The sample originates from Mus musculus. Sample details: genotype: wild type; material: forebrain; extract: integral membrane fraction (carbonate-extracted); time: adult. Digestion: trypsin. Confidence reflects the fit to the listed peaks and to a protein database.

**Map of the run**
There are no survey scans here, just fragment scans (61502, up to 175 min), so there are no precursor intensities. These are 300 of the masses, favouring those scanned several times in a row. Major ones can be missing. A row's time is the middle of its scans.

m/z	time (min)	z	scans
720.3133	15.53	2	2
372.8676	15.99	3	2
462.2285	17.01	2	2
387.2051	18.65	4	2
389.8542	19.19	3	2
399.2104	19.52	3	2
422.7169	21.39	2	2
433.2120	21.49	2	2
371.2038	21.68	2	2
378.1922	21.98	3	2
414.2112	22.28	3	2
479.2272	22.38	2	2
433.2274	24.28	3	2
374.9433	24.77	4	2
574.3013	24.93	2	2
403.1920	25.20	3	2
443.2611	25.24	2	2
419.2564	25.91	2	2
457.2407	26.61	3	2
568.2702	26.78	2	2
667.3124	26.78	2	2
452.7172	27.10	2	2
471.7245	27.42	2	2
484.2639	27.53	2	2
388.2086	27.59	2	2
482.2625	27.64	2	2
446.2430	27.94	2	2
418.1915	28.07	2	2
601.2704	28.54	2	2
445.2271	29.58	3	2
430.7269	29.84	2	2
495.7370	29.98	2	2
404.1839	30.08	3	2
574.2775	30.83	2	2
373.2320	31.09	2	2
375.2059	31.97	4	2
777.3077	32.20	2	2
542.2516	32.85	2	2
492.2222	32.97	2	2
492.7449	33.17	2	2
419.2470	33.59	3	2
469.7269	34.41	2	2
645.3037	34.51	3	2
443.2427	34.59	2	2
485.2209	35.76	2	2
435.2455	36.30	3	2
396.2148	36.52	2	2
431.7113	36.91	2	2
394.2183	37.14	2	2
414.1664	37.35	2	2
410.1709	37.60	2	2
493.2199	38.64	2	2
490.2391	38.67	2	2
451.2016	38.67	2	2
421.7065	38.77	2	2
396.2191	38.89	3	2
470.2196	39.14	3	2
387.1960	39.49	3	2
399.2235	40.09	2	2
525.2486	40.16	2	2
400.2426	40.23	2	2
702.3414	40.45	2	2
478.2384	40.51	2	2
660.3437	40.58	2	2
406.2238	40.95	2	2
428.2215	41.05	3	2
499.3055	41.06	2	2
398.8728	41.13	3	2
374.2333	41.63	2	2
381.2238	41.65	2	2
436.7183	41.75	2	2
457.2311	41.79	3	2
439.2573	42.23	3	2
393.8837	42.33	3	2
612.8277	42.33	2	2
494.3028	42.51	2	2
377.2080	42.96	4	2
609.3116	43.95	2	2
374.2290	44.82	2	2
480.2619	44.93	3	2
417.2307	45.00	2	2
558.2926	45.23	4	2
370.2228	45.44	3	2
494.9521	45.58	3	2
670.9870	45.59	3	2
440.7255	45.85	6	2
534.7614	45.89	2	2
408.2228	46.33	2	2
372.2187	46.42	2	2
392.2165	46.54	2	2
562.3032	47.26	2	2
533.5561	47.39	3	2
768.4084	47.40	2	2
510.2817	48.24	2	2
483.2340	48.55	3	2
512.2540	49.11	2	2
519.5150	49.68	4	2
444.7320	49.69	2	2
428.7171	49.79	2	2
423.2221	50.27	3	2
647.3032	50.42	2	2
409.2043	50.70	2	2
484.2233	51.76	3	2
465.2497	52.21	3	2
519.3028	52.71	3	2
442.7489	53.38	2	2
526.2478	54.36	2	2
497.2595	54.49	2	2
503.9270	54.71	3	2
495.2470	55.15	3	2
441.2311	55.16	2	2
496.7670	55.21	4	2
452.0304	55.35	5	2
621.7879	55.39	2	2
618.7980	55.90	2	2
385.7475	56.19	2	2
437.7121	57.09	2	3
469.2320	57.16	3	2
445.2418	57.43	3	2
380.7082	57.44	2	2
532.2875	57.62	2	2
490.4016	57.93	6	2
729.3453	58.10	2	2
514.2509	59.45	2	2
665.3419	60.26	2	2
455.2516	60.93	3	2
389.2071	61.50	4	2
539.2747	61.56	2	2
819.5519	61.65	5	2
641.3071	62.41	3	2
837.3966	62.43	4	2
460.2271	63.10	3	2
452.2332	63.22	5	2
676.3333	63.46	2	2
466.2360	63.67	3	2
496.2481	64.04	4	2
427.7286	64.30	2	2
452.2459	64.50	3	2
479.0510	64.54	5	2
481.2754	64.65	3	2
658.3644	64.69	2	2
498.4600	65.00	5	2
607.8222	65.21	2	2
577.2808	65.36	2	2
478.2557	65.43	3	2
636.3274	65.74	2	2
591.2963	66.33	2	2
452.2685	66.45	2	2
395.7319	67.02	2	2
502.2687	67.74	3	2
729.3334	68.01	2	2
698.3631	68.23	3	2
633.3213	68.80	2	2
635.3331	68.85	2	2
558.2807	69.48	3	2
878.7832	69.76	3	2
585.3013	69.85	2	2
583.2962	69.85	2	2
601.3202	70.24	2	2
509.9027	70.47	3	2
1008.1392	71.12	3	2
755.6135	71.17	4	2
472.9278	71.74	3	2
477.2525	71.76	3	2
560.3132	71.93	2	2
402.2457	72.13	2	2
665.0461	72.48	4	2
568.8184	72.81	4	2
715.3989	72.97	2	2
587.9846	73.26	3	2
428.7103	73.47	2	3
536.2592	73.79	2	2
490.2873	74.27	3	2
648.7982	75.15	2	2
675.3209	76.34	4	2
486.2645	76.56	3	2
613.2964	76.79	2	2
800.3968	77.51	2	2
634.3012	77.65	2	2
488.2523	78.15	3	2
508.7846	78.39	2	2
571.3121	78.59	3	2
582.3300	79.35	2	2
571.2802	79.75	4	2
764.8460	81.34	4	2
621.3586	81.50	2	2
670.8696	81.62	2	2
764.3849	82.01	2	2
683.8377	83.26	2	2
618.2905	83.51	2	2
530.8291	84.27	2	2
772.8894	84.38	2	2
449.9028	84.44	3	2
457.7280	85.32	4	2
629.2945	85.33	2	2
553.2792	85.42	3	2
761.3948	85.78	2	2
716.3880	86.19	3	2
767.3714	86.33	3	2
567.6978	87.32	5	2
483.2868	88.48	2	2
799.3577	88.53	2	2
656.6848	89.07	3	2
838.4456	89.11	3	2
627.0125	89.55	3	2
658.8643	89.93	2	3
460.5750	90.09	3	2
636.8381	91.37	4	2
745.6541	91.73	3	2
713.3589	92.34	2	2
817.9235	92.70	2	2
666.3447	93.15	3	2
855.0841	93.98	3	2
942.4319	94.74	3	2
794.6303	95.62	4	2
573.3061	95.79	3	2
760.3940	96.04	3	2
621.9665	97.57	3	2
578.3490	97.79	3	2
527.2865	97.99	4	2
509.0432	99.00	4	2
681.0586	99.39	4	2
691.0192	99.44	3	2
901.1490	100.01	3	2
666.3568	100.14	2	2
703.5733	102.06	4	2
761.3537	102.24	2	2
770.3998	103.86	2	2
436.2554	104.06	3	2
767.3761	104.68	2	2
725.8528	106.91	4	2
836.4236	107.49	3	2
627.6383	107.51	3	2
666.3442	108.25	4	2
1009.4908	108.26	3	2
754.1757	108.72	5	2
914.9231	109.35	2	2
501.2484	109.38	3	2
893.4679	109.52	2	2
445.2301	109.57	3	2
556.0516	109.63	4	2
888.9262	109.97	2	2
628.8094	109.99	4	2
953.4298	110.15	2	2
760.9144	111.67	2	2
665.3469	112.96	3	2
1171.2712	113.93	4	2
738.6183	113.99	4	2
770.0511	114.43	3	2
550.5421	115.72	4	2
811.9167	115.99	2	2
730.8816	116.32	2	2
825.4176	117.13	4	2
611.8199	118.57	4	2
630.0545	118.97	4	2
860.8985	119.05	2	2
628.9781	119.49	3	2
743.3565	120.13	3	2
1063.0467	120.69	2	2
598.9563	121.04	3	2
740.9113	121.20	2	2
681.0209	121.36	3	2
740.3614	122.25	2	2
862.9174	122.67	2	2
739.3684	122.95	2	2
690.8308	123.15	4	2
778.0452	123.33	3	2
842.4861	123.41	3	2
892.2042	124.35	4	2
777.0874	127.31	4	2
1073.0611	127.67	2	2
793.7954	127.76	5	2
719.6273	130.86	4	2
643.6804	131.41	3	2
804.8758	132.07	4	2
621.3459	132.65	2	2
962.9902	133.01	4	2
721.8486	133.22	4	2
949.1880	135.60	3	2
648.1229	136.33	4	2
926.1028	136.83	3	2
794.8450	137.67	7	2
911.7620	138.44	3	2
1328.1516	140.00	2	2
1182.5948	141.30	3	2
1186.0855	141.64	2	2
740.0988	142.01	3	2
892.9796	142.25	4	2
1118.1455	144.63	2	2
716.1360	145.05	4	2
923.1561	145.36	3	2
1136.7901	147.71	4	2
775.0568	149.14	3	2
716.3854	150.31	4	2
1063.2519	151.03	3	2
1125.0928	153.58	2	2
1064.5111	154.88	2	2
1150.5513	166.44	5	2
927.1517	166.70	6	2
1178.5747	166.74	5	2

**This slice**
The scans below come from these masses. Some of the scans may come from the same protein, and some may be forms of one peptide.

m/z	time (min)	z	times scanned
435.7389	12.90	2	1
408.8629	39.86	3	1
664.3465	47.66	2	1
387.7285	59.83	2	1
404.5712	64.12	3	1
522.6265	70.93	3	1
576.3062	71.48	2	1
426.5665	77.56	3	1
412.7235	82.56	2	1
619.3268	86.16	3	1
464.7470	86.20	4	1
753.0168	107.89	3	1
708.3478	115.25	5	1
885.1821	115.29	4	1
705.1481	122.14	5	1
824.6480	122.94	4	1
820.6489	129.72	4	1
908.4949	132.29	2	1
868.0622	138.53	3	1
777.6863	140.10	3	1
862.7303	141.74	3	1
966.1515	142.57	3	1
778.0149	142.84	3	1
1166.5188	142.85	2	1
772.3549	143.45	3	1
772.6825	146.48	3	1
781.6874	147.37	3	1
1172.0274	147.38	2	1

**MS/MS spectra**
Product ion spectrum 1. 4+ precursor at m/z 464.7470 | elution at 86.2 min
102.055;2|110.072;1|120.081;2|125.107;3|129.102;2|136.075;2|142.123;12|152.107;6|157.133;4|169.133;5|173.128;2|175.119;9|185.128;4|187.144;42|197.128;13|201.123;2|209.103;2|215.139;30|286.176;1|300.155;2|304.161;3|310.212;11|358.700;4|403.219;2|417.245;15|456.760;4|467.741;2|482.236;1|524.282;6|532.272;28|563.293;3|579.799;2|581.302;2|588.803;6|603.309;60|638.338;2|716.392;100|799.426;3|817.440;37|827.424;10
Top hit: AHSVSVVELEETPFRR (prob. 90%)
Source protein: Apoptosis-inducing factor 3 (Aifm3, Q3TY86)
Identified fragments: 102.06 immonium E | 110.07 immonium H | 120.08 immonium F | 175.12 y1 | 209.10 b2 | 403.22 y6²⁺ | 467.74 y7²⁺ | 482.24 b5 | 524.28 y8²⁺ | 563.29 b6-H2O | 579.80 y9-H2O²⁺ | 581.30 b6 | 588.80 y9²⁺ | 638.34 y10²⁺

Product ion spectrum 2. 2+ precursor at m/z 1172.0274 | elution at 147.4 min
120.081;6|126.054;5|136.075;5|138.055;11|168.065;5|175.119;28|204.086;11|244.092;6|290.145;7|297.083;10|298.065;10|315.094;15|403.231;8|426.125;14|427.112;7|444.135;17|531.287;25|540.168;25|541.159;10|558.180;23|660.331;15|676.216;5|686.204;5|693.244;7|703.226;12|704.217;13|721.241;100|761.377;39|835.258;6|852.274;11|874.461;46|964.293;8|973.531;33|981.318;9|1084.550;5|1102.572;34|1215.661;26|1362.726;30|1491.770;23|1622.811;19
Top hit: [+27.9949]-NGDENYMEFLEVLTEQLDR (prob. 40%)
Source protein: Solute carrier family 12 member 5 (Slc12a5, Q91V14), if the peptide is right
Identified fragments: 120.08 immonium F | 136.08 immonium Y | 175.12 y1 | 244.09 internal EN | 290.15 y2 | 297.08 b3-H2O | 298.07 b3-NH3 | 315.09 b3 | 403.23 y3 | 426.13 b4-H2O | 427.11 b4-NH3 | 444.14 b4 | 531.29 y4 | 540.17 b5-H2O | 541.16 b5-NH3 | 558.18 b5 | 660.33 y5 | 693.24 a6 | 703.23 b6-H2O | 704.22 b6-NH3 | 721.24 b6 | 761.38 y6 | 835.26 b7-NH3 | 852.27 b7 | 874.46 y7 | 964.29 b8-NH3 | 973.53 y8 | 981.32 b8 | 1102.57 y9 | 1215.66 y10 | 1362.73 y11 | 1491.77 y12 | 1622.81 y13

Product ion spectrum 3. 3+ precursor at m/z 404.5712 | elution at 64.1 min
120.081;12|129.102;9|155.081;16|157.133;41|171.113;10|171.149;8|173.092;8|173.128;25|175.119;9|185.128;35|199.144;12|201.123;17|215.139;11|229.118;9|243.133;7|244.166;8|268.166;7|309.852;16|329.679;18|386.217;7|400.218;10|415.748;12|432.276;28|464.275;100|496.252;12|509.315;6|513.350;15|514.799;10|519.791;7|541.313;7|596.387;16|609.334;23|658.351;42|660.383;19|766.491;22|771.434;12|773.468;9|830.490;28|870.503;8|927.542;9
Top hit: IEVVLPEKER (prob. 99%)
Source protein: Apoptosis-inducing factor 3 (Aifm3, Q3TY86)
Identified fragments: 175.12 y1 | 215.14 a2 | 243.13 b2 | 329.68 y5²⁺ | 386.22 y6²⁺ | 658.35 y5 | 771.43 y6 | 870.50 y7
Another precursor seems to contribute: LATPGLM[+15.9949]IRPK, charge 3, m/z 404.91; its peaks: 185.13 b2 | 244.17 y2 | 513.35 y4 | 660.38 y5 | 773.47 y6 | 830.49 y7 | 927.54 y8

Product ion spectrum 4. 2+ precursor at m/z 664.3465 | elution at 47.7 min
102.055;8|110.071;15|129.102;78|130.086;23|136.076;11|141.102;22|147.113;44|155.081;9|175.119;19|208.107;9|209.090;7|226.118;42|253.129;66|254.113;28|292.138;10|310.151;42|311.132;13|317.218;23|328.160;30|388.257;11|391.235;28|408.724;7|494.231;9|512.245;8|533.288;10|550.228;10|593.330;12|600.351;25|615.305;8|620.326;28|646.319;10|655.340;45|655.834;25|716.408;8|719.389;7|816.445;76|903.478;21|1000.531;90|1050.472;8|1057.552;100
Top hit: [+27.9949]-NKGPSPVSSEGIK (prob. 90%)
Source protein: Solute carrier family 12 member 5 (Slc12a5, Q91V14)
Identified fragments: 102.06 immonium E | 129.10 y1-H2O | 130.09 y1-NH3 | 147.11 y1 | 155.08 internal GP | 253.13 b2-H2O | 254.11 b2-NH3 | 310.15 b3-H2O | 311.13 b3-NH3 | 317.22 y3 | 328.16 b3 | 408.72 y8²⁺ | 494.23 b5-H2O | 512.25 b5 | 533.29 y5 | 593.33 y12²⁺ | 620.33 y6 | 655.34 p-H2O²⁺ | 655.83 p-NH3²⁺ | 719.39 y7 | 816.45 y8 | 903.48 y9 | 1000.53 y10 | 1057.55 y11

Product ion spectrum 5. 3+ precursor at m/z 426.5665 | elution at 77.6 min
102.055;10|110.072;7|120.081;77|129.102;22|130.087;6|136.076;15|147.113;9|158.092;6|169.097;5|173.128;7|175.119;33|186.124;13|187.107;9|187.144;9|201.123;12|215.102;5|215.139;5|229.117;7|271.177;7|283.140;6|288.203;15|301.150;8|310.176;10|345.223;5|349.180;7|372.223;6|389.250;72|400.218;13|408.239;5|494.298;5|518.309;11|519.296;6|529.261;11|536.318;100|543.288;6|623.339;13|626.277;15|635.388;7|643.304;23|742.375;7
Top hit: GKDVENVFTIR (prob. 99%)
Source protein: Apoptosis-inducing factor 3 (Aifm3, Q3TY86)
Identified fragments: 102.06 immonium E | 120.08 immonium F | 158.09 y1-NH3 | 169.10 b2-NH3 | 175.12 y1 | 186.12 b2 | 187.11 internal DV-CO | 187.14 internal TI-CO | 201.12 internal VE-CO | 215.10 internal DV | 215.14 internal TI | 229.12 internal VE | 271.18 y2-NH3 | 283.14 b3-H2O | 288.20 y2 | 301.15 b3 | 372.22 y3-NH3 | 389.25 y3 | 400.22 b4 | 518.31 y4-H2O | 519.30 y4-NH3 | 529.26 b5 | 536.32 y4 | 543.29 b10-H2O²⁺ | 626.28 b6-NH3 | 635.39 y5 | 643.30 b6 | 742.38 b7

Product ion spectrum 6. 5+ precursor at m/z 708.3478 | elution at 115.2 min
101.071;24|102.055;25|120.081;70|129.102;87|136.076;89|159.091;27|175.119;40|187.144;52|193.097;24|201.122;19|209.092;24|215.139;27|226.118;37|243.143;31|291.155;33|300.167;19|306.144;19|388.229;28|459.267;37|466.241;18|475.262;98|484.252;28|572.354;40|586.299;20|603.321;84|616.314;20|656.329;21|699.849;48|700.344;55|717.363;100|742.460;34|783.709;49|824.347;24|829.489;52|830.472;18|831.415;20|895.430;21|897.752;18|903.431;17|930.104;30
Top hit: NKGPSPVSSEGIKDFFSM[+15.9949]KPEWENLNQSNVR (prob. 90%)
Source protein: Solute carrier family 12 member 5 (Slc12a5, Q91V14)
Identified fragments: 101.07 immonium Q | 102.06 immonium E | 120.08 immonium F | 159.09 immonium W | 175.12 y1 | 226.12 b2-NH3 | 243.14 b2 | 291.16 b6²⁺ | 300.17 b3 | 388.23 y3 | 466.24 b14³⁺ | 475.26 y4 | 484.25 b5 | 586.30 y5-NH3 | 603.32 y5 | 700.34 y6-NH3 | 717.36 y6 | 895.43 y22³⁺ | 903.43 b24³⁺
Another precursor seems to contribute: VTNDARENEM[+15.9949]DENLEQVSGIIGNLR, charge 4, m/z 708.84; its peaks: 201.12 b2 | 459.27 y4 | 572.35 y5 | 742.46 y7 | 829.49 y8

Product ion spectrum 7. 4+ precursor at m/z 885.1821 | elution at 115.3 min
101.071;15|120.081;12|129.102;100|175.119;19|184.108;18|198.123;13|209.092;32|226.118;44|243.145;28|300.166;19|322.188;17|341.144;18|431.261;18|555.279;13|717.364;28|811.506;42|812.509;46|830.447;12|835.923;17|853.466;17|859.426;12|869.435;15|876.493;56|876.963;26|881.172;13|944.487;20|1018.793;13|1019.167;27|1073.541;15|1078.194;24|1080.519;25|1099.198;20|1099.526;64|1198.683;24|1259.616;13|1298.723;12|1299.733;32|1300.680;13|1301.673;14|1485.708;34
The same neutral mass as scan 6, in a different charge state and at about the same time. Recurring here: scan 6's b2, b3, y1 and y6.
Top hit: NKGPSPVSSEGIKDFFSM[+15.9949]KPEWENLNQSNVR (prob. 90%)
Source protein: Solute carrier family 12 member 5 (Slc12a5, Q91V14)
Identified fragments: 101.07 immonium Q | 120.08 immonium F | 175.12 y1 | 226.12 b2-NH3 | 243.15 b2 | 300.17 b3 | 555.28 internal PSPVSS | 717.36 y6 | 830.45 y7 | 944.49 y8 | 1073.54 y9 | 1099.20 y29³⁺ | 1099.53 y29³⁺ isotope | 1259.62 y10 | 1485.71 y12

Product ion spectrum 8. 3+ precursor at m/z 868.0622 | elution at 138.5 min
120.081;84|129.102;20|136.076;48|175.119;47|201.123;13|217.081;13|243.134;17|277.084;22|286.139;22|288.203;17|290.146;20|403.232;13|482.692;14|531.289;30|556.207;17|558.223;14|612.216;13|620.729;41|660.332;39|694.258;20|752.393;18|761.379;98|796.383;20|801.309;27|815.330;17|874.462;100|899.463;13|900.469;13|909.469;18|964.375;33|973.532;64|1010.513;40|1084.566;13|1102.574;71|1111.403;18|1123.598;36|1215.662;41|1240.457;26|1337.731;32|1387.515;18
Top hit: NRN[+0.9840]GDENYM[+15.9949]EFLEVLTEQLDR (prob. 85%); alternatively N[+0.9840]RNGDENYM[+15.9949]EFLEVLTEQLDR (prob. 10%)
The fragments leave the site open.
Source protein: Solute carrier family 12 member 5 (Slc12a5, Q91V14)
Identified fragments under the best match: 120.08 immonium F | 136.08 immonium Y | 175.12 y1 | 243.13 internal LE | 277.08 internal M[+15.9949]E | 290.15 y2 | 403.23 y3 | 482.69 b8²⁺ | 531.29 y4 | 556.21 b9²⁺ | 558.22 b5 | 612.22 b10-NH3²⁺ | 620.73 b10²⁺ | 660.33 y5 | 694.26 b11²⁺ | 761.38 y6 | 801.31 b7 | 815.33 b13²⁺ | 874.46 y7 | 964.38 b8 | 973.53 y8 | 1084.57 y9-H2O | 1102.57 y9 | 1111.40 b9 | 1215.66 y10 | 1240.46 b10 | 1387.52 b11

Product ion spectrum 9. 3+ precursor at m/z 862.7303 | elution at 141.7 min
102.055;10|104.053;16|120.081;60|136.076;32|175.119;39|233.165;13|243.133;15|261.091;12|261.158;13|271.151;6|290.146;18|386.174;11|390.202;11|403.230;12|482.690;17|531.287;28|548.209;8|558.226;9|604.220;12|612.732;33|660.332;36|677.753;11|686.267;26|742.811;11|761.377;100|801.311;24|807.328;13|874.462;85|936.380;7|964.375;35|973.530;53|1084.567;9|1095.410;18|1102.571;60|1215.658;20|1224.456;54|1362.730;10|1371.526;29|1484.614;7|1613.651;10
Against scan 8, the neutral mass is about 16.00 Da lighter. Shared peaks include scan 8's y3, y4, y5, y6, y7, y8, y9 and y10. Moved by the same mass, divided by the ion's charge: that scan's b9 to 1095.41, b9²⁺ to 548.21, b10 to 1224.46, b10²⁺ to 612.73, b11 to 1371.53.
Top hit: NRN[+0.9840]GDENYMEFLEVLTEQLDR (prob. 95%)
Source protein: Solute carrier family 12 member 5 (Slc12a5, Q91V14)
Identified fragments: 102.06 immonium E | 104.05 immonium M | 120.08 immonium F | 136.08 immonium Y | 175.12 y1 | 233.17 internal FL-CO | 243.13 internal LE | 261.09 internal ME | 261.16 internal FL | 271.15 b2 | 290.15 y2 | 386.17 b3 | 390.20 internal EFL | 403.23 y3 | 482.69 b8²⁺ | 531.29 y4 | 548.21 b9²⁺ | 558.23 b5 | 604.22 b10-NH3²⁺ | 612.73 b10²⁺ | 660.33 y5 | 677.75 b11-NH3²⁺ | 686.27 b11²⁺ | 742.81 b12²⁺ | 761.38 y6 | 801.31 b7 | 807.33 b13²⁺ | 874.46 y7 | 936.38 a8 | 964.38 b8 | 973.53 y8 | 1084.57 y9-H2O | 1095.41 b9 | 1102.57 y9 | 1215.66 y10 | 1224.46 b10 | 1362.73 y11 | 1371.53 b11 | 1484.61 b12 | 1613.65 b13

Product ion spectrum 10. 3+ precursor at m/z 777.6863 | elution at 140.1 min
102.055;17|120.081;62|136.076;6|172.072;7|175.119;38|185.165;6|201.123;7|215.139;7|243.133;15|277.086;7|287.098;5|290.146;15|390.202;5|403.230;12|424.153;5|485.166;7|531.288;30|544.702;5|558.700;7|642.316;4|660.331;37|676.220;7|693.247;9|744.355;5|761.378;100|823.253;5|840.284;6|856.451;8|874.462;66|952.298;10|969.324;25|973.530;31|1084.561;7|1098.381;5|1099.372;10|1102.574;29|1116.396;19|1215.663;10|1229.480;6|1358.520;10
Compared with scan 8, this peptide measures about 271.13 Da lighter. Recurring here: scan 8's y3, y4, y5, y6, y7, y8, y9 and y10. Moved by the same mass: that scan's b5 to 287.10 (b3 here), b8 to 693.25 (b6 here), b9 to 840.28 (b7 here), b10 to 969.32 (b8 here), b11 to 1116.40 (b9 here).
Top hit: NGDENYM[+15.9949]EFLEVLTEQLDR (prob. 99%)
Source protein: Solute carrier family 12 member 5 (Slc12a5, Q91V14)
Identified fragments: 102.06 immonium E | 120.08 immonium F | 136.08 immonium Y | 172.07 b2 | 175.12 y1 | 215.14 internal LT | 243.13 internal LE | 277.09 internal M[+15.9949]E | 287.10 b3 | 290.15 y2 | 390.20 internal EFL | 403.23 y3 | 424.15 internal M[+15.9949]EF | 531.29 y4 | 642.32 y5-H2O | 660.33 y5 | 676.22 b6-NH3 | 693.25 b6 | 744.36 y6-NH3 | 761.38 y6 | 823.25 b7-NH3 | 840.28 b7 | 856.45 y7-H2O | 874.46 y7 | 952.30 b8-NH3 | 969.32 b8 | 973.53 y8 | 1084.56 y9-H2O | 1098.38 b9-H2O | 1099.37 b9-NH3 | 1102.57 y9 | 1116.40 b9 | 1215.66 y10 | 1229.48 b10 | 1358.52 b11

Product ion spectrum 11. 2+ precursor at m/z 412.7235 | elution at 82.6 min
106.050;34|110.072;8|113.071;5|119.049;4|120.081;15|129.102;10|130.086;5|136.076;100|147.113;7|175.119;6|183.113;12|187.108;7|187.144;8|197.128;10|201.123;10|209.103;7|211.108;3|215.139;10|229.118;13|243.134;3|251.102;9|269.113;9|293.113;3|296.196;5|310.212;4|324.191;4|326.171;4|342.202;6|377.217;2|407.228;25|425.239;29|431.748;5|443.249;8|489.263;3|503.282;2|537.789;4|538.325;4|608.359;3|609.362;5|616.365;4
Top hit: EVITIYS (prob. 99%)
Source protein: Solute carrier family 12 member 5 (Slc12a5, Q91V14) (or a close relative)
Identified fragments: 106.05 y1 | 136.08 immonium Y | 187.14 internal IT-CO | 197.13 internal IT-H2O | 201.12 a2 | 211.11 b2-H2O | 215.14 internal IT | 229.12 b2 | 251.10 y2-H2O | 269.11 y2 | 324.19 b3-H2O | 342.20 b3 | 425.24 b4-H2O | 443.25 b4 | 538.33 b5-H2O

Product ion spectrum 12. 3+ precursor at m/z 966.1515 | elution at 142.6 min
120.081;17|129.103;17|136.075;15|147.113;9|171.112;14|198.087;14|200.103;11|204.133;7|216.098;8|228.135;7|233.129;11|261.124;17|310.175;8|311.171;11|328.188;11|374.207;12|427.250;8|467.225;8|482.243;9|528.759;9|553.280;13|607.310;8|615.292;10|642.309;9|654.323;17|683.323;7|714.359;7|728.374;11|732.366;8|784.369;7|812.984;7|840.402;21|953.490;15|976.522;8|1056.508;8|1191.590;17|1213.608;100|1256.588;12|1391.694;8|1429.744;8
Top hit: VAAQNMLAQEAEINTVPYLWTAMFGK (prob. 99%)
Source protein: Apoptosis-inducing factor 3 (Aifm3, Q3TY86)
Identified fragments: 120.08 immonium F | 129.10 y1-H2O | 136.08 immonium Y | 147.11 y1 | 171.11 b2 | 198.09 internal NT-H2O | 200.10 internal AQ | 204.13 y2 | 216.10 internal NT | 228.14 internal IN | 233.13 internal PY-CO | 261.12 internal PY | 374.21 internal PYL | 467.23 b5-NH3 | 482.24 y4 | 553.28 y5 | 607.31 y10²⁺ | 615.29 b6 | 654.32 y6 | 728.37 b7 | 732.37 internal PYLWTA | 840.40 y7 | 953.49 y8 | 1056.51 b10 | 1213.61 y10 | 1256.59 b12

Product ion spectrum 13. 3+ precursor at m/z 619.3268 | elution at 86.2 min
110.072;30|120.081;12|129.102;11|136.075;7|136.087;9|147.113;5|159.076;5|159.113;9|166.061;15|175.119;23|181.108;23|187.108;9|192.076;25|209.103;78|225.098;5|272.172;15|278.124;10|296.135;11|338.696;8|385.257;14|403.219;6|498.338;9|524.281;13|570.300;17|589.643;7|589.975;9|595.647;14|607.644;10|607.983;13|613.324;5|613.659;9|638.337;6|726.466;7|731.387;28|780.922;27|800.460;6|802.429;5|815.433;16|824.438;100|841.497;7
Same neutral mass as scan 1, at another charge and at about the same time. Shared peaks include scan 1's b2, y1, y6²⁺, y8²⁺ and y10²⁺.
Top hit: AHSVSVVELEETPFRR (prob. 99%)
Source protein: Apoptosis-inducing factor 3 (Aifm3, Q3TY86)
Identified fragments: 110.07 immonium H | 120.08 immonium F | 159.11 internal SV-CO | 175.12 y1 | 181.11 a2 | 187.11 internal SV | 209.10 b2 | 225.10 internal HS | 278.12 b3-H2O | 296.14 b3 | 338.70 y5²⁺ | 403.22 y6²⁺ | 524.28 y8²⁺ | 595.65 y15³⁺ | 613.32 p-H2O³⁺ | 613.66 p-H2O³⁺ isotope | 638.34 y10²⁺ | 731.39 y12²⁺ | 780.92 y13²⁺ | 815.43 y14-H2O²⁺ | 824.44 y14²⁺

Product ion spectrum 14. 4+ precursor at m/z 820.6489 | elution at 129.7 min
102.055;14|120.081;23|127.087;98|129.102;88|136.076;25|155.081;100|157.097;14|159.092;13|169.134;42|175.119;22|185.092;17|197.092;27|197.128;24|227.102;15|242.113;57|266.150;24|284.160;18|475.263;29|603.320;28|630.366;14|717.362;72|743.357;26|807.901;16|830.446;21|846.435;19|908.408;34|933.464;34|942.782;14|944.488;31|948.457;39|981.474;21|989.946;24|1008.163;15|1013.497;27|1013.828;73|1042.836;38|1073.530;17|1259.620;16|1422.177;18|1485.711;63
Relative to scan 7, the neutral mass is about 258.13 Da lighter. Shared peaks include that scan's y1, y6, y7, y8, y9, y10 and y12.
Top hit: GPSPVSSEGIKDFFSMKPEWENLNQSNVR (prob. 90%)
Source protein: Solute carrier family 12 member 5 (Slc12a5, Q91V14)
Identified fragments: 102.06 immonium E | 120.08 immonium F | 127.09 a2 | 155.08 b2 | 157.10 internal PS-CO | 159.09 immonium W | 169.13 internal PV-CO | 175.12 y1 | 185.09 internal PS | 197.13 internal PV | 227.10 internal PE | 242.11 b3 | 266.15 internal SPV-H2O | 284.16 internal SPV | 475.26 y4 | 603.32 y5 | 717.36 y6 | 743.36 y12²⁺ | 830.45 y7 | 944.49 y8 | 1013.50 y26³⁺ | 1013.83 y26³⁺ isotope | 1073.53 y9 | 1259.62 y10 | 1485.71 y12

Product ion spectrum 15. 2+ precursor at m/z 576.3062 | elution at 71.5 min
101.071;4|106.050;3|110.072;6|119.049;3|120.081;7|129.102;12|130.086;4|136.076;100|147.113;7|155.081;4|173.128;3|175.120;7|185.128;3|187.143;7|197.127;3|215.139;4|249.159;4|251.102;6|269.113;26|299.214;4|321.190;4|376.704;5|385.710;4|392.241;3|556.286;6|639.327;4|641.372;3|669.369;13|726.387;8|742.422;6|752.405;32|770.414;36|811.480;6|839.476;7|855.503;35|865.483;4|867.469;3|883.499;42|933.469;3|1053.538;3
Compared with scan 11, this peptide measures about 327.17 Da heavier. The peaks in common include scan 11's y1 and y2. Shifted by that mass: scan 11's b2 to 556.29 (b6 here), b3 to 669.37 (b7 here), b4 to 770.41 (b8 here).
Top hit: GGGREVITIYS (prob. 99%)
Source protein: Solute carrier family 12 member 5 (Slc12a5, Q91V14) (or a close relative)
Identified fragments: 106.05 y1 | 136.08 immonium Y | 187.14 internal IT-CO | 197.13 internal IT-H2O | 215.14 internal IT | 251.10 y2-H2O | 269.11 y2 | 376.70 b8-H2O²⁺ | 385.71 b8²⁺ | 556.29 b6 | 641.37 a7 | 669.37 b7 | 742.42 a8 | 752.41 b8-H2O | 770.41 b8 | 855.50 a9 | 865.48 b9-H2O | 883.50 b9

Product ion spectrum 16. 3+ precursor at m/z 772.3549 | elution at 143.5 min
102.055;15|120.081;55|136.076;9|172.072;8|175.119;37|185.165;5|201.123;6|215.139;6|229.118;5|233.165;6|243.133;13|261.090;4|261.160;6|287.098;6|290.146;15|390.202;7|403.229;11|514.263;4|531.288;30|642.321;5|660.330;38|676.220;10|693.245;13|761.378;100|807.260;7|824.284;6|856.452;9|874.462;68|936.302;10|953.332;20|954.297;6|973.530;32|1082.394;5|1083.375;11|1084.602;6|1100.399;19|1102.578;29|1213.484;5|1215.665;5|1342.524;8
Compared with scan 10, the neutral mass is about 15.99 Da lighter. The peaks in common include that scan's y3, y4, y5, y6, y7, y8, y9 and y10. Shifted by that mass: scan 10's b7 to 824.28, b8 to 953.33, b9 to 1100.40, b10 to 1213.48, b11 to 1342.52.
Top hit: NGDENYMEFLEVLTEQLDR (prob. 99%)
Source protein: Solute carrier family 12 member 5 (Slc12a5, Q91V14)
Identified fragments: 102.06 immonium E | 120.08 immonium F | 136.08 immonium Y | 172.07 b2 | 175.12 y1 | 201.12 internal EV-CO | 215.14 internal LT | 229.12 internal EV | 233.17 internal FL-CO | 243.13 internal LE | 261.09 internal ME | 261.16 internal FL | 287.10 b3 | 290.15 y2 | 390.20 internal EFL | 403.23 y3 | 514.26 y4-NH3 | 531.29 y4 | 642.32 y5-H2O | 660.33 y5 | 676.22 b6-NH3 | 693.25 b6 | 761.38 y6 | 807.26 b7-NH3 | 824.28 b7 | 856.45 y7-H2O | 874.46 y7 | 936.30 b8-NH3 | 953.33 b8 | 973.53 y8 | 1082.39 b9-H2O | 1083.38 b9-NH3 | 1100.40 b9 | 1102.58 y9 | 1213.48 b10 | 1215.67 y10 | 1342.52 b11

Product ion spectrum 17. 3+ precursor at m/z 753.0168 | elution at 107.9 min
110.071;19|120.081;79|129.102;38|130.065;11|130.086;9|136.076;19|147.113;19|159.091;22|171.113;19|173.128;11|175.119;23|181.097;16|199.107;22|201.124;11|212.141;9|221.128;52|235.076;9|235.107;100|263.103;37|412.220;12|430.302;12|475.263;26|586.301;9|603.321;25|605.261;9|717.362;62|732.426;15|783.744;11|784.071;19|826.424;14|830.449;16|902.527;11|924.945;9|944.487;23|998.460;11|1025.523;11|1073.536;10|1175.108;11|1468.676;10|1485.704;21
Compared with scan 7, the neutral mass is about 1280.67 Da lighter. The peaks in common include scan 7's y1, y6, y7, y8, y9 and y12.
Top hit: DFFSM[+15.9949]KPEWENLNQSNVR (prob. 99%)
Source protein: Solute carrier family 12 member 5 (Slc12a5, Q91V14)
Identified fragments: 120.08 immonium F | 159.09 immonium W | 175.12 y1 | 235.08 internal SM[+15.9949] | 235.11 a2 | 263.10 b2 | 475.26 y4 | 603.32 y5 | 717.36 y6 | 830.45 y7 | 944.49 y8 | 1073.54 y9 | 1468.68 y12-NH3 | 1485.70 y12

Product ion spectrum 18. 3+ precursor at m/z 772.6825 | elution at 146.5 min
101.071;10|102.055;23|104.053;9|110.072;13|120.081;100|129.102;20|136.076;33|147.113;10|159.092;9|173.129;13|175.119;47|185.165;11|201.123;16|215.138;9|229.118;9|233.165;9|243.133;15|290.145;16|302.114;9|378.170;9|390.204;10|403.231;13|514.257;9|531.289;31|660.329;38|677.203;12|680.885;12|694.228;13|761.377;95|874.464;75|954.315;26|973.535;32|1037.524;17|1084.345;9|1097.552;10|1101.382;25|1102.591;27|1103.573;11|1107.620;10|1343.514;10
Against scan 16, this peptide measures about 0.98 Da heavier. Shared peaks include scan 16's y1, y2, y3, y4, y5, y6, y7 and y8. Shifted by that mass: that scan's b6 to 694.23, b8 to 954.32, b9 to 1101.38, b11 to 1343.51.
Top hit: N[+0.9840]GDENYMEFLEVLTEQLDR (prob. 85%); alternatively NGDEN[+0.9840]YMEFLEVLTEQLDR (prob. 5%)
The fragments leave the site open.
Source protein: Solute carrier family 12 member 5 (Slc12a5, Q91V14)
Identified fragments under the best match: 101.07 immonium Q | 102.06 immonium E | 104.05 immonium M | 120.08 immonium F | 136.08 immonium Y | 175.12 y1 | 201.12 internal EV-CO | 215.14 internal LT | 229.12 internal EV | 243.13 internal LE | 290.15 y2 | 390.20 internal EFL | 403.23 y3 | 514.26 y4-NH3 | 531.29 y4 | 660.33 y5 | 677.20 b6-NH3 | 694.23 b6 | 761.38 y6 | 874.46 y7 | 954.32 b8 | 973.54 y8 | 1084.35 b9-NH3 | 1101.38 b9 | 1343.51 b11

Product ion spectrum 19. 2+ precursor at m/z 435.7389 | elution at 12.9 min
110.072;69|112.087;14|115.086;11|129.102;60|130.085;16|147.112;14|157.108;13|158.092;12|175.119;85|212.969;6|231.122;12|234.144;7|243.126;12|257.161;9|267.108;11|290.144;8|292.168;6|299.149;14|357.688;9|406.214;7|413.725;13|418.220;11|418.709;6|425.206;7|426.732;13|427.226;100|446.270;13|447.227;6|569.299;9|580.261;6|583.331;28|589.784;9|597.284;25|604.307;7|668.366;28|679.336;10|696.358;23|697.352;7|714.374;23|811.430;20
Top hit: RMHTAVR (prob. 99%)
Source protein: Solute carrier family 12 member 5 (Slc12a5, Q91V14)
Identified fragments: 110.07 immonium H | 112.09 immonium R-NH3 | 157.11 y1-H2O | 158.09 y1-NH3 | 175.12 y1 | 257.16 y2-NH3 | 290.14 b5-H2O²⁺ | 292.17 y5²⁺ | 299.15 b5²⁺ | 357.69 y6²⁺ | 425.21 b3 | 426.73 p-H2O²⁺ | 427.23 p-NH3²⁺ | 446.27 y4 | 569.30 a5 | 580.26 b5-NH3 | 583.33 y5 | 597.28 b5 | 668.37 a6 | 679.34 b6-NH3 | 696.36 b6 | 714.37 y6

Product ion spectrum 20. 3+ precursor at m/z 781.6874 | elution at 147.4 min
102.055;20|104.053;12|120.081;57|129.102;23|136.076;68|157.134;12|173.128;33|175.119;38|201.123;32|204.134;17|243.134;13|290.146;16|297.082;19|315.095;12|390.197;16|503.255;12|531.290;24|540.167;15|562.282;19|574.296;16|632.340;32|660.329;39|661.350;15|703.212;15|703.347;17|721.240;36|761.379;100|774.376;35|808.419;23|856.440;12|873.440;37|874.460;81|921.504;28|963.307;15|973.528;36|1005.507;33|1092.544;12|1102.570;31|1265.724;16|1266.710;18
Compared with scan 16, the neutral mass is about 28.00 Da heavier. Recurring here: that scan's y1, y2, y4, y5, y6, y7, y8 and y9. Shifted by that mass: scan 16's b3 to 315.10, b6 to 721.24.
Top hit: [+27.9949]-NGDENYMEFLEVLTEQLDR (prob. 85%)
Source protein: Solute carrier family 12 member 5 (Slc12a5, Q91V14)
Identified fragments: 102.06 immonium E | 104.05 immonium M | 120.08 immonium F | 136.08 immonium Y | 175.12 y1 | 243.13 internal LE | 290.15 y2 | 297.08 b3-H2O | 315.10 b3 | 531.29 y4 | 540.17 b5-H2O | 660.33 y5 | 721.24 b6 | 761.38 y6 | 874.46 y7 | 963.31 b8-H2O | 973.53 y8 | 1102.57 y9

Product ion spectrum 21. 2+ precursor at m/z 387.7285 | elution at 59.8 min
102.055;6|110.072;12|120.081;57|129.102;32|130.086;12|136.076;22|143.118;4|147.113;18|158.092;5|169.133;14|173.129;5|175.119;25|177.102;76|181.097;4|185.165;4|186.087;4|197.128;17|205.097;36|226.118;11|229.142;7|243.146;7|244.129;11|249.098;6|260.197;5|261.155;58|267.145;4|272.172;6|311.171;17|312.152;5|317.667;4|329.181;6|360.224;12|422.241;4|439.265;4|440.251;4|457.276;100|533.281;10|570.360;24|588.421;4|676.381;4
Top hit: GFIPVNK (prob. 99%)
Source protein: Apoptosis-inducing factor 3 (Aifm3, Q3TY86)
Identified fragments: 120.08 immonium F | 129.10 y1-H2O | 130.09 y1-NH3 | 147.11 y1 | 169.13 internal PV-CO | 177.10 a2 | 197.13 internal PV | 205.10 b2 | 229.14 y4²⁺ | 243.15 y2-H2O | 244.13 y2-NH3 | 261.16 y2 | 311.17 internal PVN | 360.22 y3 | 439.27 y4-H2O | 440.25 y4-NH3 | 457.28 y4 | 570.36 y5

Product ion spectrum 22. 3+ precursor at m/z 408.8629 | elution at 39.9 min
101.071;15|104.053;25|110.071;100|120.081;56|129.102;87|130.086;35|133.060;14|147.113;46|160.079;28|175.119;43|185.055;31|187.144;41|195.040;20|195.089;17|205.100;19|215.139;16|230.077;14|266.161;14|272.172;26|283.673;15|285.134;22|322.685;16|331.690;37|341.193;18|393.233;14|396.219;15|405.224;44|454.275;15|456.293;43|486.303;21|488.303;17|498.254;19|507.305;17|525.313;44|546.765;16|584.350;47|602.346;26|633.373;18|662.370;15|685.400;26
Top hit: DNGEFHALGHK (prob. 99%)
Source protein: Apoptosis-inducing factor 3 (Aifm3, Q3TY86)
Identified fragments: 110.07 immonium H | 120.08 immonium F | 129.10 y1-H2O | 130.09 y1-NH3 | 147.11 y1 | 230.08 b2 | 266.16 y2-H2O | 331.69 y6²⁺ | 341.19 y3 | 405.22 y7²⁺ | 454.28 y4 | 498.25 y9²⁺ | 525.31 y5 | 546.77 y10-NH3²⁺ | 662.37 y6

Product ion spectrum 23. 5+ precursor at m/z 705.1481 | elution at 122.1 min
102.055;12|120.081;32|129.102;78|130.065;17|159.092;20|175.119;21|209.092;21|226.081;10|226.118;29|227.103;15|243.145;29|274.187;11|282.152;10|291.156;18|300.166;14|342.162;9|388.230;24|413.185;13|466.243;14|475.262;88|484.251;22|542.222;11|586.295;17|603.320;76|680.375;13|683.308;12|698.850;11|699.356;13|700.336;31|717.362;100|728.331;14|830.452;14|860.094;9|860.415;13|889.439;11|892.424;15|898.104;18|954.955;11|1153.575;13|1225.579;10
Relative to scan 7, this peptide measures about 16.00 Da lighter. The peaks in common include that scan's b2, b3, y1, y6 and y7.
Top hit: NKGPSPVSSEGIKDFFSMKPEWENLNQSNVR (prob. 98%)
Source protein: Solute carrier family 12 member 5 (Slc12a5, Q91V14)
Identified fragments: 102.06 immonium E | 120.08 immonium F | 159.09 immonium W | 175.12 y1 | 209.09 internal PE-H2O | 226.12 b2-NH3 | 227.10 internal PE | 243.15 b2 | 274.19 y2 | 282.15 b3-H2O | 291.16 b6²⁺ | 300.17 b3 | 388.23 y3 | 413.19 internal PEW | 466.24 b14³⁺ | 475.26 y4 | 484.25 b5 | 542.22 internal PEWE | 586.30 y5-NH3 | 603.32 y5 | 680.38 b7 | 698.85 b14²⁺ | 699.36 y6-H2O | 700.34 y6-NH3 | 717.36 y6 | 830.45 y7 | 889.44 b17²⁺ | 898.10 b24³⁺ | 954.96 b18²⁺ | 1153.58 b12

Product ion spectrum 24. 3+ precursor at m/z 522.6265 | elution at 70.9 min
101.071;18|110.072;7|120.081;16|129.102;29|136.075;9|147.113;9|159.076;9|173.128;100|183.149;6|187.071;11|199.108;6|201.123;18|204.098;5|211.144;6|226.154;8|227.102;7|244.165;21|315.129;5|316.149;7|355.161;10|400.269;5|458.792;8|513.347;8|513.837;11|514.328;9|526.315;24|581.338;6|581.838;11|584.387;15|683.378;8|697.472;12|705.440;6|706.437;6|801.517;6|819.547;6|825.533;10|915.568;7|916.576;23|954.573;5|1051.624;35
Top hit: SLDAQPEQLALRPK (prob. 99%)
Source protein: Apoptosis-inducing factor 3 (Aifm3, Q3TY86)
Identified fragments: 101.07 immonium Q | 129.10 y1-H2O | 147.11 y1 | 159.08 internal DA-CO | 173.13 a2 | 187.07 internal DA | 199.11 internal PE-CO | 201.12 b2 | 226.15 y2-H2O | 227.10 internal PE | 244.17 y2 | 315.13 internal DAQ | 316.15 b3 | 355.16 internal QPE | 400.27 y3 | 513.35 y4 | 526.32 y9²⁺ | 581.34 y10-H2O²⁺ | 584.39 y5 | 683.38 y12²⁺ | 697.47 y6 | 825.53 y7 | 954.57 y8 | 1051.62 y9

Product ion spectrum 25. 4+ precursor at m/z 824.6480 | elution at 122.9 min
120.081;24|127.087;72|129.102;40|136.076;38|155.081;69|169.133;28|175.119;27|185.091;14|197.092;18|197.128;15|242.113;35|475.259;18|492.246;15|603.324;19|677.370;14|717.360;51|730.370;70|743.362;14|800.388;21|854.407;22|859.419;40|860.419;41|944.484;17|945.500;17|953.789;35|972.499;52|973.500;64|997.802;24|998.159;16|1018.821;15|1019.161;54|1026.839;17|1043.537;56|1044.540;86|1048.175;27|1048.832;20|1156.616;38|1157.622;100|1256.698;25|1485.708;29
Relative to scan 14, the neutral mass is about 16.00 Da heavier. Shared peaks include that scan's b3, y1, y4, y5, y6, y8, y12 and y12²⁺. Shifted by that mass, divided by the ion's charge: that scan's y26³⁺ to 1018.82.
Top hit: GPSPVSSEGIKDFFSM[+15.9949]KPEWENLNQSNVR (prob. 90%)
Source protein: Solute carrier family 12 member 5 (Slc12a5, Q91V14)
Identified fragments: 120.08 immonium F | 127.09 a2 | 155.08 b2 | 175.12 y1 | 242.11 b3 | 475.26 y4 | 603.32 y5 | 717.36 y6 | 743.36 y12²⁺ | 860.42 b23³⁺ | 944.48 y8 | 1018.82 y26³⁺ | 1019.16 y26³⁺ isotope | 1485.71 y12
Another precursor seems to contribute: ASSFVLALEPELESR, charge 2, m/z 824.43; its peaks: 492.25 b5 | 730.37 y6 | 859.42 y7 | 972.50 y8 | 1043.54 y9 | 1156.62 y10

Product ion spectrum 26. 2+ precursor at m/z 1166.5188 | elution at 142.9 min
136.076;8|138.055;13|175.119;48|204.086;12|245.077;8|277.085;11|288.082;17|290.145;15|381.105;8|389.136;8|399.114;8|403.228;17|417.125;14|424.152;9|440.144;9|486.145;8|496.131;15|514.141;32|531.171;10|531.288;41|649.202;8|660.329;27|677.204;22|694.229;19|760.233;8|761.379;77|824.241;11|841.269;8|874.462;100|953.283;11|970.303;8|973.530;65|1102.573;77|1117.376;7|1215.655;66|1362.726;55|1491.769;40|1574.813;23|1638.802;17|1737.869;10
Against scan 10, the neutral mass is about 0.99 Da heavier. Recurring here: scan 10's y3, y4, y5, y6, y7, y8, y9 and y10. Moved by the same mass: scan 10's b3 to 288.08, b6 to 694.23, b7 to 841.27, b8 to 970.30, b9 to 1117.38.
Top hit: N[+0.9840]GDENYM[+15.9949]EFLEVLTEQLDR (prob. 95%)
Source protein: Solute carrier family 12 member 5 (Slc12a5, Q91V14)
Identified fragments: 136.08 immonium Y | 175.12 y1 | 245.08 internal DE | 277.09 internal M[+15.9949]E | 288.08 b3 | 290.15 y2 | 399.11 b4-H2O | 403.23 y3 | 417.13 b4 | 424.15 internal M[+15.9949]EF | 514.14 b5-NH3 | 531.17 b5 | 531.29 y4 | 660.33 y5 | 677.20 b6-NH3 | 694.23 b6 | 761.38 y6 | 824.24 b7-NH3 | 841.27 b7 | 874.46 y7 | 953.28 b8-NH3 | 970.30 b8 | 973.53 y8 | 1102.57 y9 | 1117.38 b9 | 1215.66 y10 | 1362.73 y11 | 1491.77 y12 | 1574.81 y13-CH4SO | 1638.80 y13 | 1737.87 y14-CH4SO

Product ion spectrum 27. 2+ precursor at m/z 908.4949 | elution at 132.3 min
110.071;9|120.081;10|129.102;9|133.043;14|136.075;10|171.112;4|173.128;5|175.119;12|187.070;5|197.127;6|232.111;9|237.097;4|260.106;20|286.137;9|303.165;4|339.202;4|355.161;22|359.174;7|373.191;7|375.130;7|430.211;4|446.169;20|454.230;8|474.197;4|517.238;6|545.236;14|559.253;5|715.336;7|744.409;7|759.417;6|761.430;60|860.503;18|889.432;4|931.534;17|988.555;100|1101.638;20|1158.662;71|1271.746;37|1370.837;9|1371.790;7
Top hit: ADVC[+57.0215]VLGIGAVPATGFLR (prob. 99%)
Source protein: Apoptosis-inducing factor 3 (Aifm3, Q3TY86)
Identified fragments: 120.08 immonium F | 133.04 immonium C(cam) | 171.11 internal LG | 175.12 y1 | 187.07 b2 | 197.13 internal VP | 232.11 internal VC[+57.0215]-CO | 260.11 internal VC[+57.0215] | 286.14 b3 | 339.20 internal AVPA | 359.17 internal VC[+57.0215]V | 373.19 internal C[+57.0215]VL | 375.13 internal DVC[+57.0215] | 430.21 internal C[+57.0215]VLG | 446.17 b4 | 545.24 b5 | 715.34 b7 | 744.41 y7-NH3 | 761.43 y7 | 860.50 y8 | 931.53 y9 | 988.56 y10 | 1101.64 y11 | 1158.66 y12 | 1271.75 y13

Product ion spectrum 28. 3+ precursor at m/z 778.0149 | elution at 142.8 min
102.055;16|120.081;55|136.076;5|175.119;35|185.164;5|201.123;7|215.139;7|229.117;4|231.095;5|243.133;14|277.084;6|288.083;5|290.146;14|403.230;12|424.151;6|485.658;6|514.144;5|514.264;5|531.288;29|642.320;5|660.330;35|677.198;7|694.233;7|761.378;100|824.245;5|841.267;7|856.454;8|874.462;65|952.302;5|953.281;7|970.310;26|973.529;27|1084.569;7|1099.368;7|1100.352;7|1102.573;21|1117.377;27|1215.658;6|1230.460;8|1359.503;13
The same neutral mass as scan 26, in a different charge state and at about the same time. Recurring here: scan 26's y3, y4, y5, y6, y7, y8, y9 and y10.
Top hit: N[+0.9840]GDENYM[+15.9949]EFLEVLTEQLDR (prob. 95%)
Source protein: Solute carrier family 12 member 5 (Slc12a5, Q91V14)
Identified fragments: 102.06 immonium E | 120.08 immonium F | 136.08 immonium Y | 175.12 y1 | 201.12 internal EV-CO | 215.14 internal LT | 229.12 internal EV | 243.13 internal LE | 277.08 internal M[+15.9949]E | 288.08 b3 | 290.15 y2 | 403.23 y3 | 424.15 internal M[+15.9949]EF | 514.14 b5-NH3 | 514.26 y4-NH3 | 531.29 y4 | 642.32 y5-H2O | 660.33 y5 | 677.20 b6-NH3 | 694.23 b6 | 761.38 y6 | 824.25 b7-NH3 | 841.27 b7 | 856.45 y7-H2O | 874.46 y7 | 952.30 b8-H2O | 953.28 b8-NH3 | 970.31 b8 | 973.53 y8 | 1084.57 y9-H2O | 1099.37 b9-H2O | 1100.35 b9-NH3 | 1102.57 y9 | 1117.38 b9 | 1215.66 y10 | 1230.46 b10 | 1359.50 b11

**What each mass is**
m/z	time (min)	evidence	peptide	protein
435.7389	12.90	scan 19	RMHTAVR	Slc12a5
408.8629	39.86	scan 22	DNGEFHALGHK	Aifm3
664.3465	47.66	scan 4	[+27.9949]-NKGPSPVSSEGIK	Slc12a5
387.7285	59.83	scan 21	GFIPVNK	Aifm3
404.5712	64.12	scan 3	IEVVLPEKER	Aifm3
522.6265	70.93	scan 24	SLDAQPEQLALRPK	Aifm3
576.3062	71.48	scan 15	GGGREVITIYS	Slc12a5 (or a close relative)
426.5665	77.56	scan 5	GKDVENVFTIR	Aifm3
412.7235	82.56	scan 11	EVITIYS	Slc12a5 (or a close relative)
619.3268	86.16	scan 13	AHSVSVVELEETPFRR	Aifm3
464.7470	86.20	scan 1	AHSVSVVELEETPFRR	Aifm3
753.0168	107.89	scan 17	DFFSM[+15.9949]KPEWENLNQSNVR	Slc12a5
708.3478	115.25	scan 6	NKGPSPVSSEGIKDFFSM[+15.9949]KPEWENLNQSNVR	Slc12a5
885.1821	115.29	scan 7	NKGPSPVSSEGIKDFFSM[+15.9949]KPEWENLNQSNVR	Slc12a5
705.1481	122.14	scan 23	NKGPSPVSSEGIKDFFSMKPEWENLNQSNVR	Slc12a5
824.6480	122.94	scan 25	GPSPVSSEGIKDFFSM[+15.9949]KPEWENLNQSNVR	Slc12a5
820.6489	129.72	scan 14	GPSPVSSEGIKDFFSMKPEWENLNQSNVR	Slc12a5
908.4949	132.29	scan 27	ADVC[+57.0215]VLGIGAVPATGFLR	Aifm3
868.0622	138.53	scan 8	NRN[+0.9840]GDENYM[+15.9949]EFLEVLTEQLDR (site uncertain)	Slc12a5
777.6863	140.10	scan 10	NGDENYM[+15.9949]EFLEVLTEQLDR	Slc12a5
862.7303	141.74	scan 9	NRN[+0.9840]GDENYMEFLEVLTEQLDR	Slc12a5
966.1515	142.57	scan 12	VAAQNMLAQEAEINTVPYLWTAMFGK	Aifm3
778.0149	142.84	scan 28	N[+0.9840]GDENYM[+15.9949]EFLEVLTEQLDR	Slc12a5
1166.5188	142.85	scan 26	N[+0.9840]GDENYM[+15.9949]EFLEVLTEQLDR	Slc12a5
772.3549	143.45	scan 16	NGDENYMEFLEVLTEQLDR	Slc12a5
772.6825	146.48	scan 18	N[+0.9840]GDENYMEFLEVLTEQLDR (site uncertain)	Slc12a5
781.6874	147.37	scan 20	[+27.9949]-NGDENYMEFLEVLTEQLDR	Slc12a5
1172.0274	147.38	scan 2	[+27.9949]-NGDENYMEFLEVLTEQLDR (only a guess)	Slc12a5, if the peptide is right

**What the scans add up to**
- Scans 1, 3, 5, 12, 13, 21, 22, 24 and 27: 8 peptides of Apoptosis-inducing factor 3 (Aifm3, Q3TY86). These scans cover residues 15-24, 98-108, 241-254, 308-318, 355-370, 420-437, 447-453 and 495-520 of its 605 residues.
- Scans 4, 6, 7, 8, 9, 10, 11, 14, 15, 16, 17, 18, 19, 20, 23, 25, 26 and 28: 9 peptides of Solute carrier family 12 member 5 (Slc12a5, Q91V14). These scans cover residues 1040-1077, 1102-1122 and 1128-1138 of its 1138 residues. 2 of the peptides could also come from a close relative. Scan 2 may belong here too.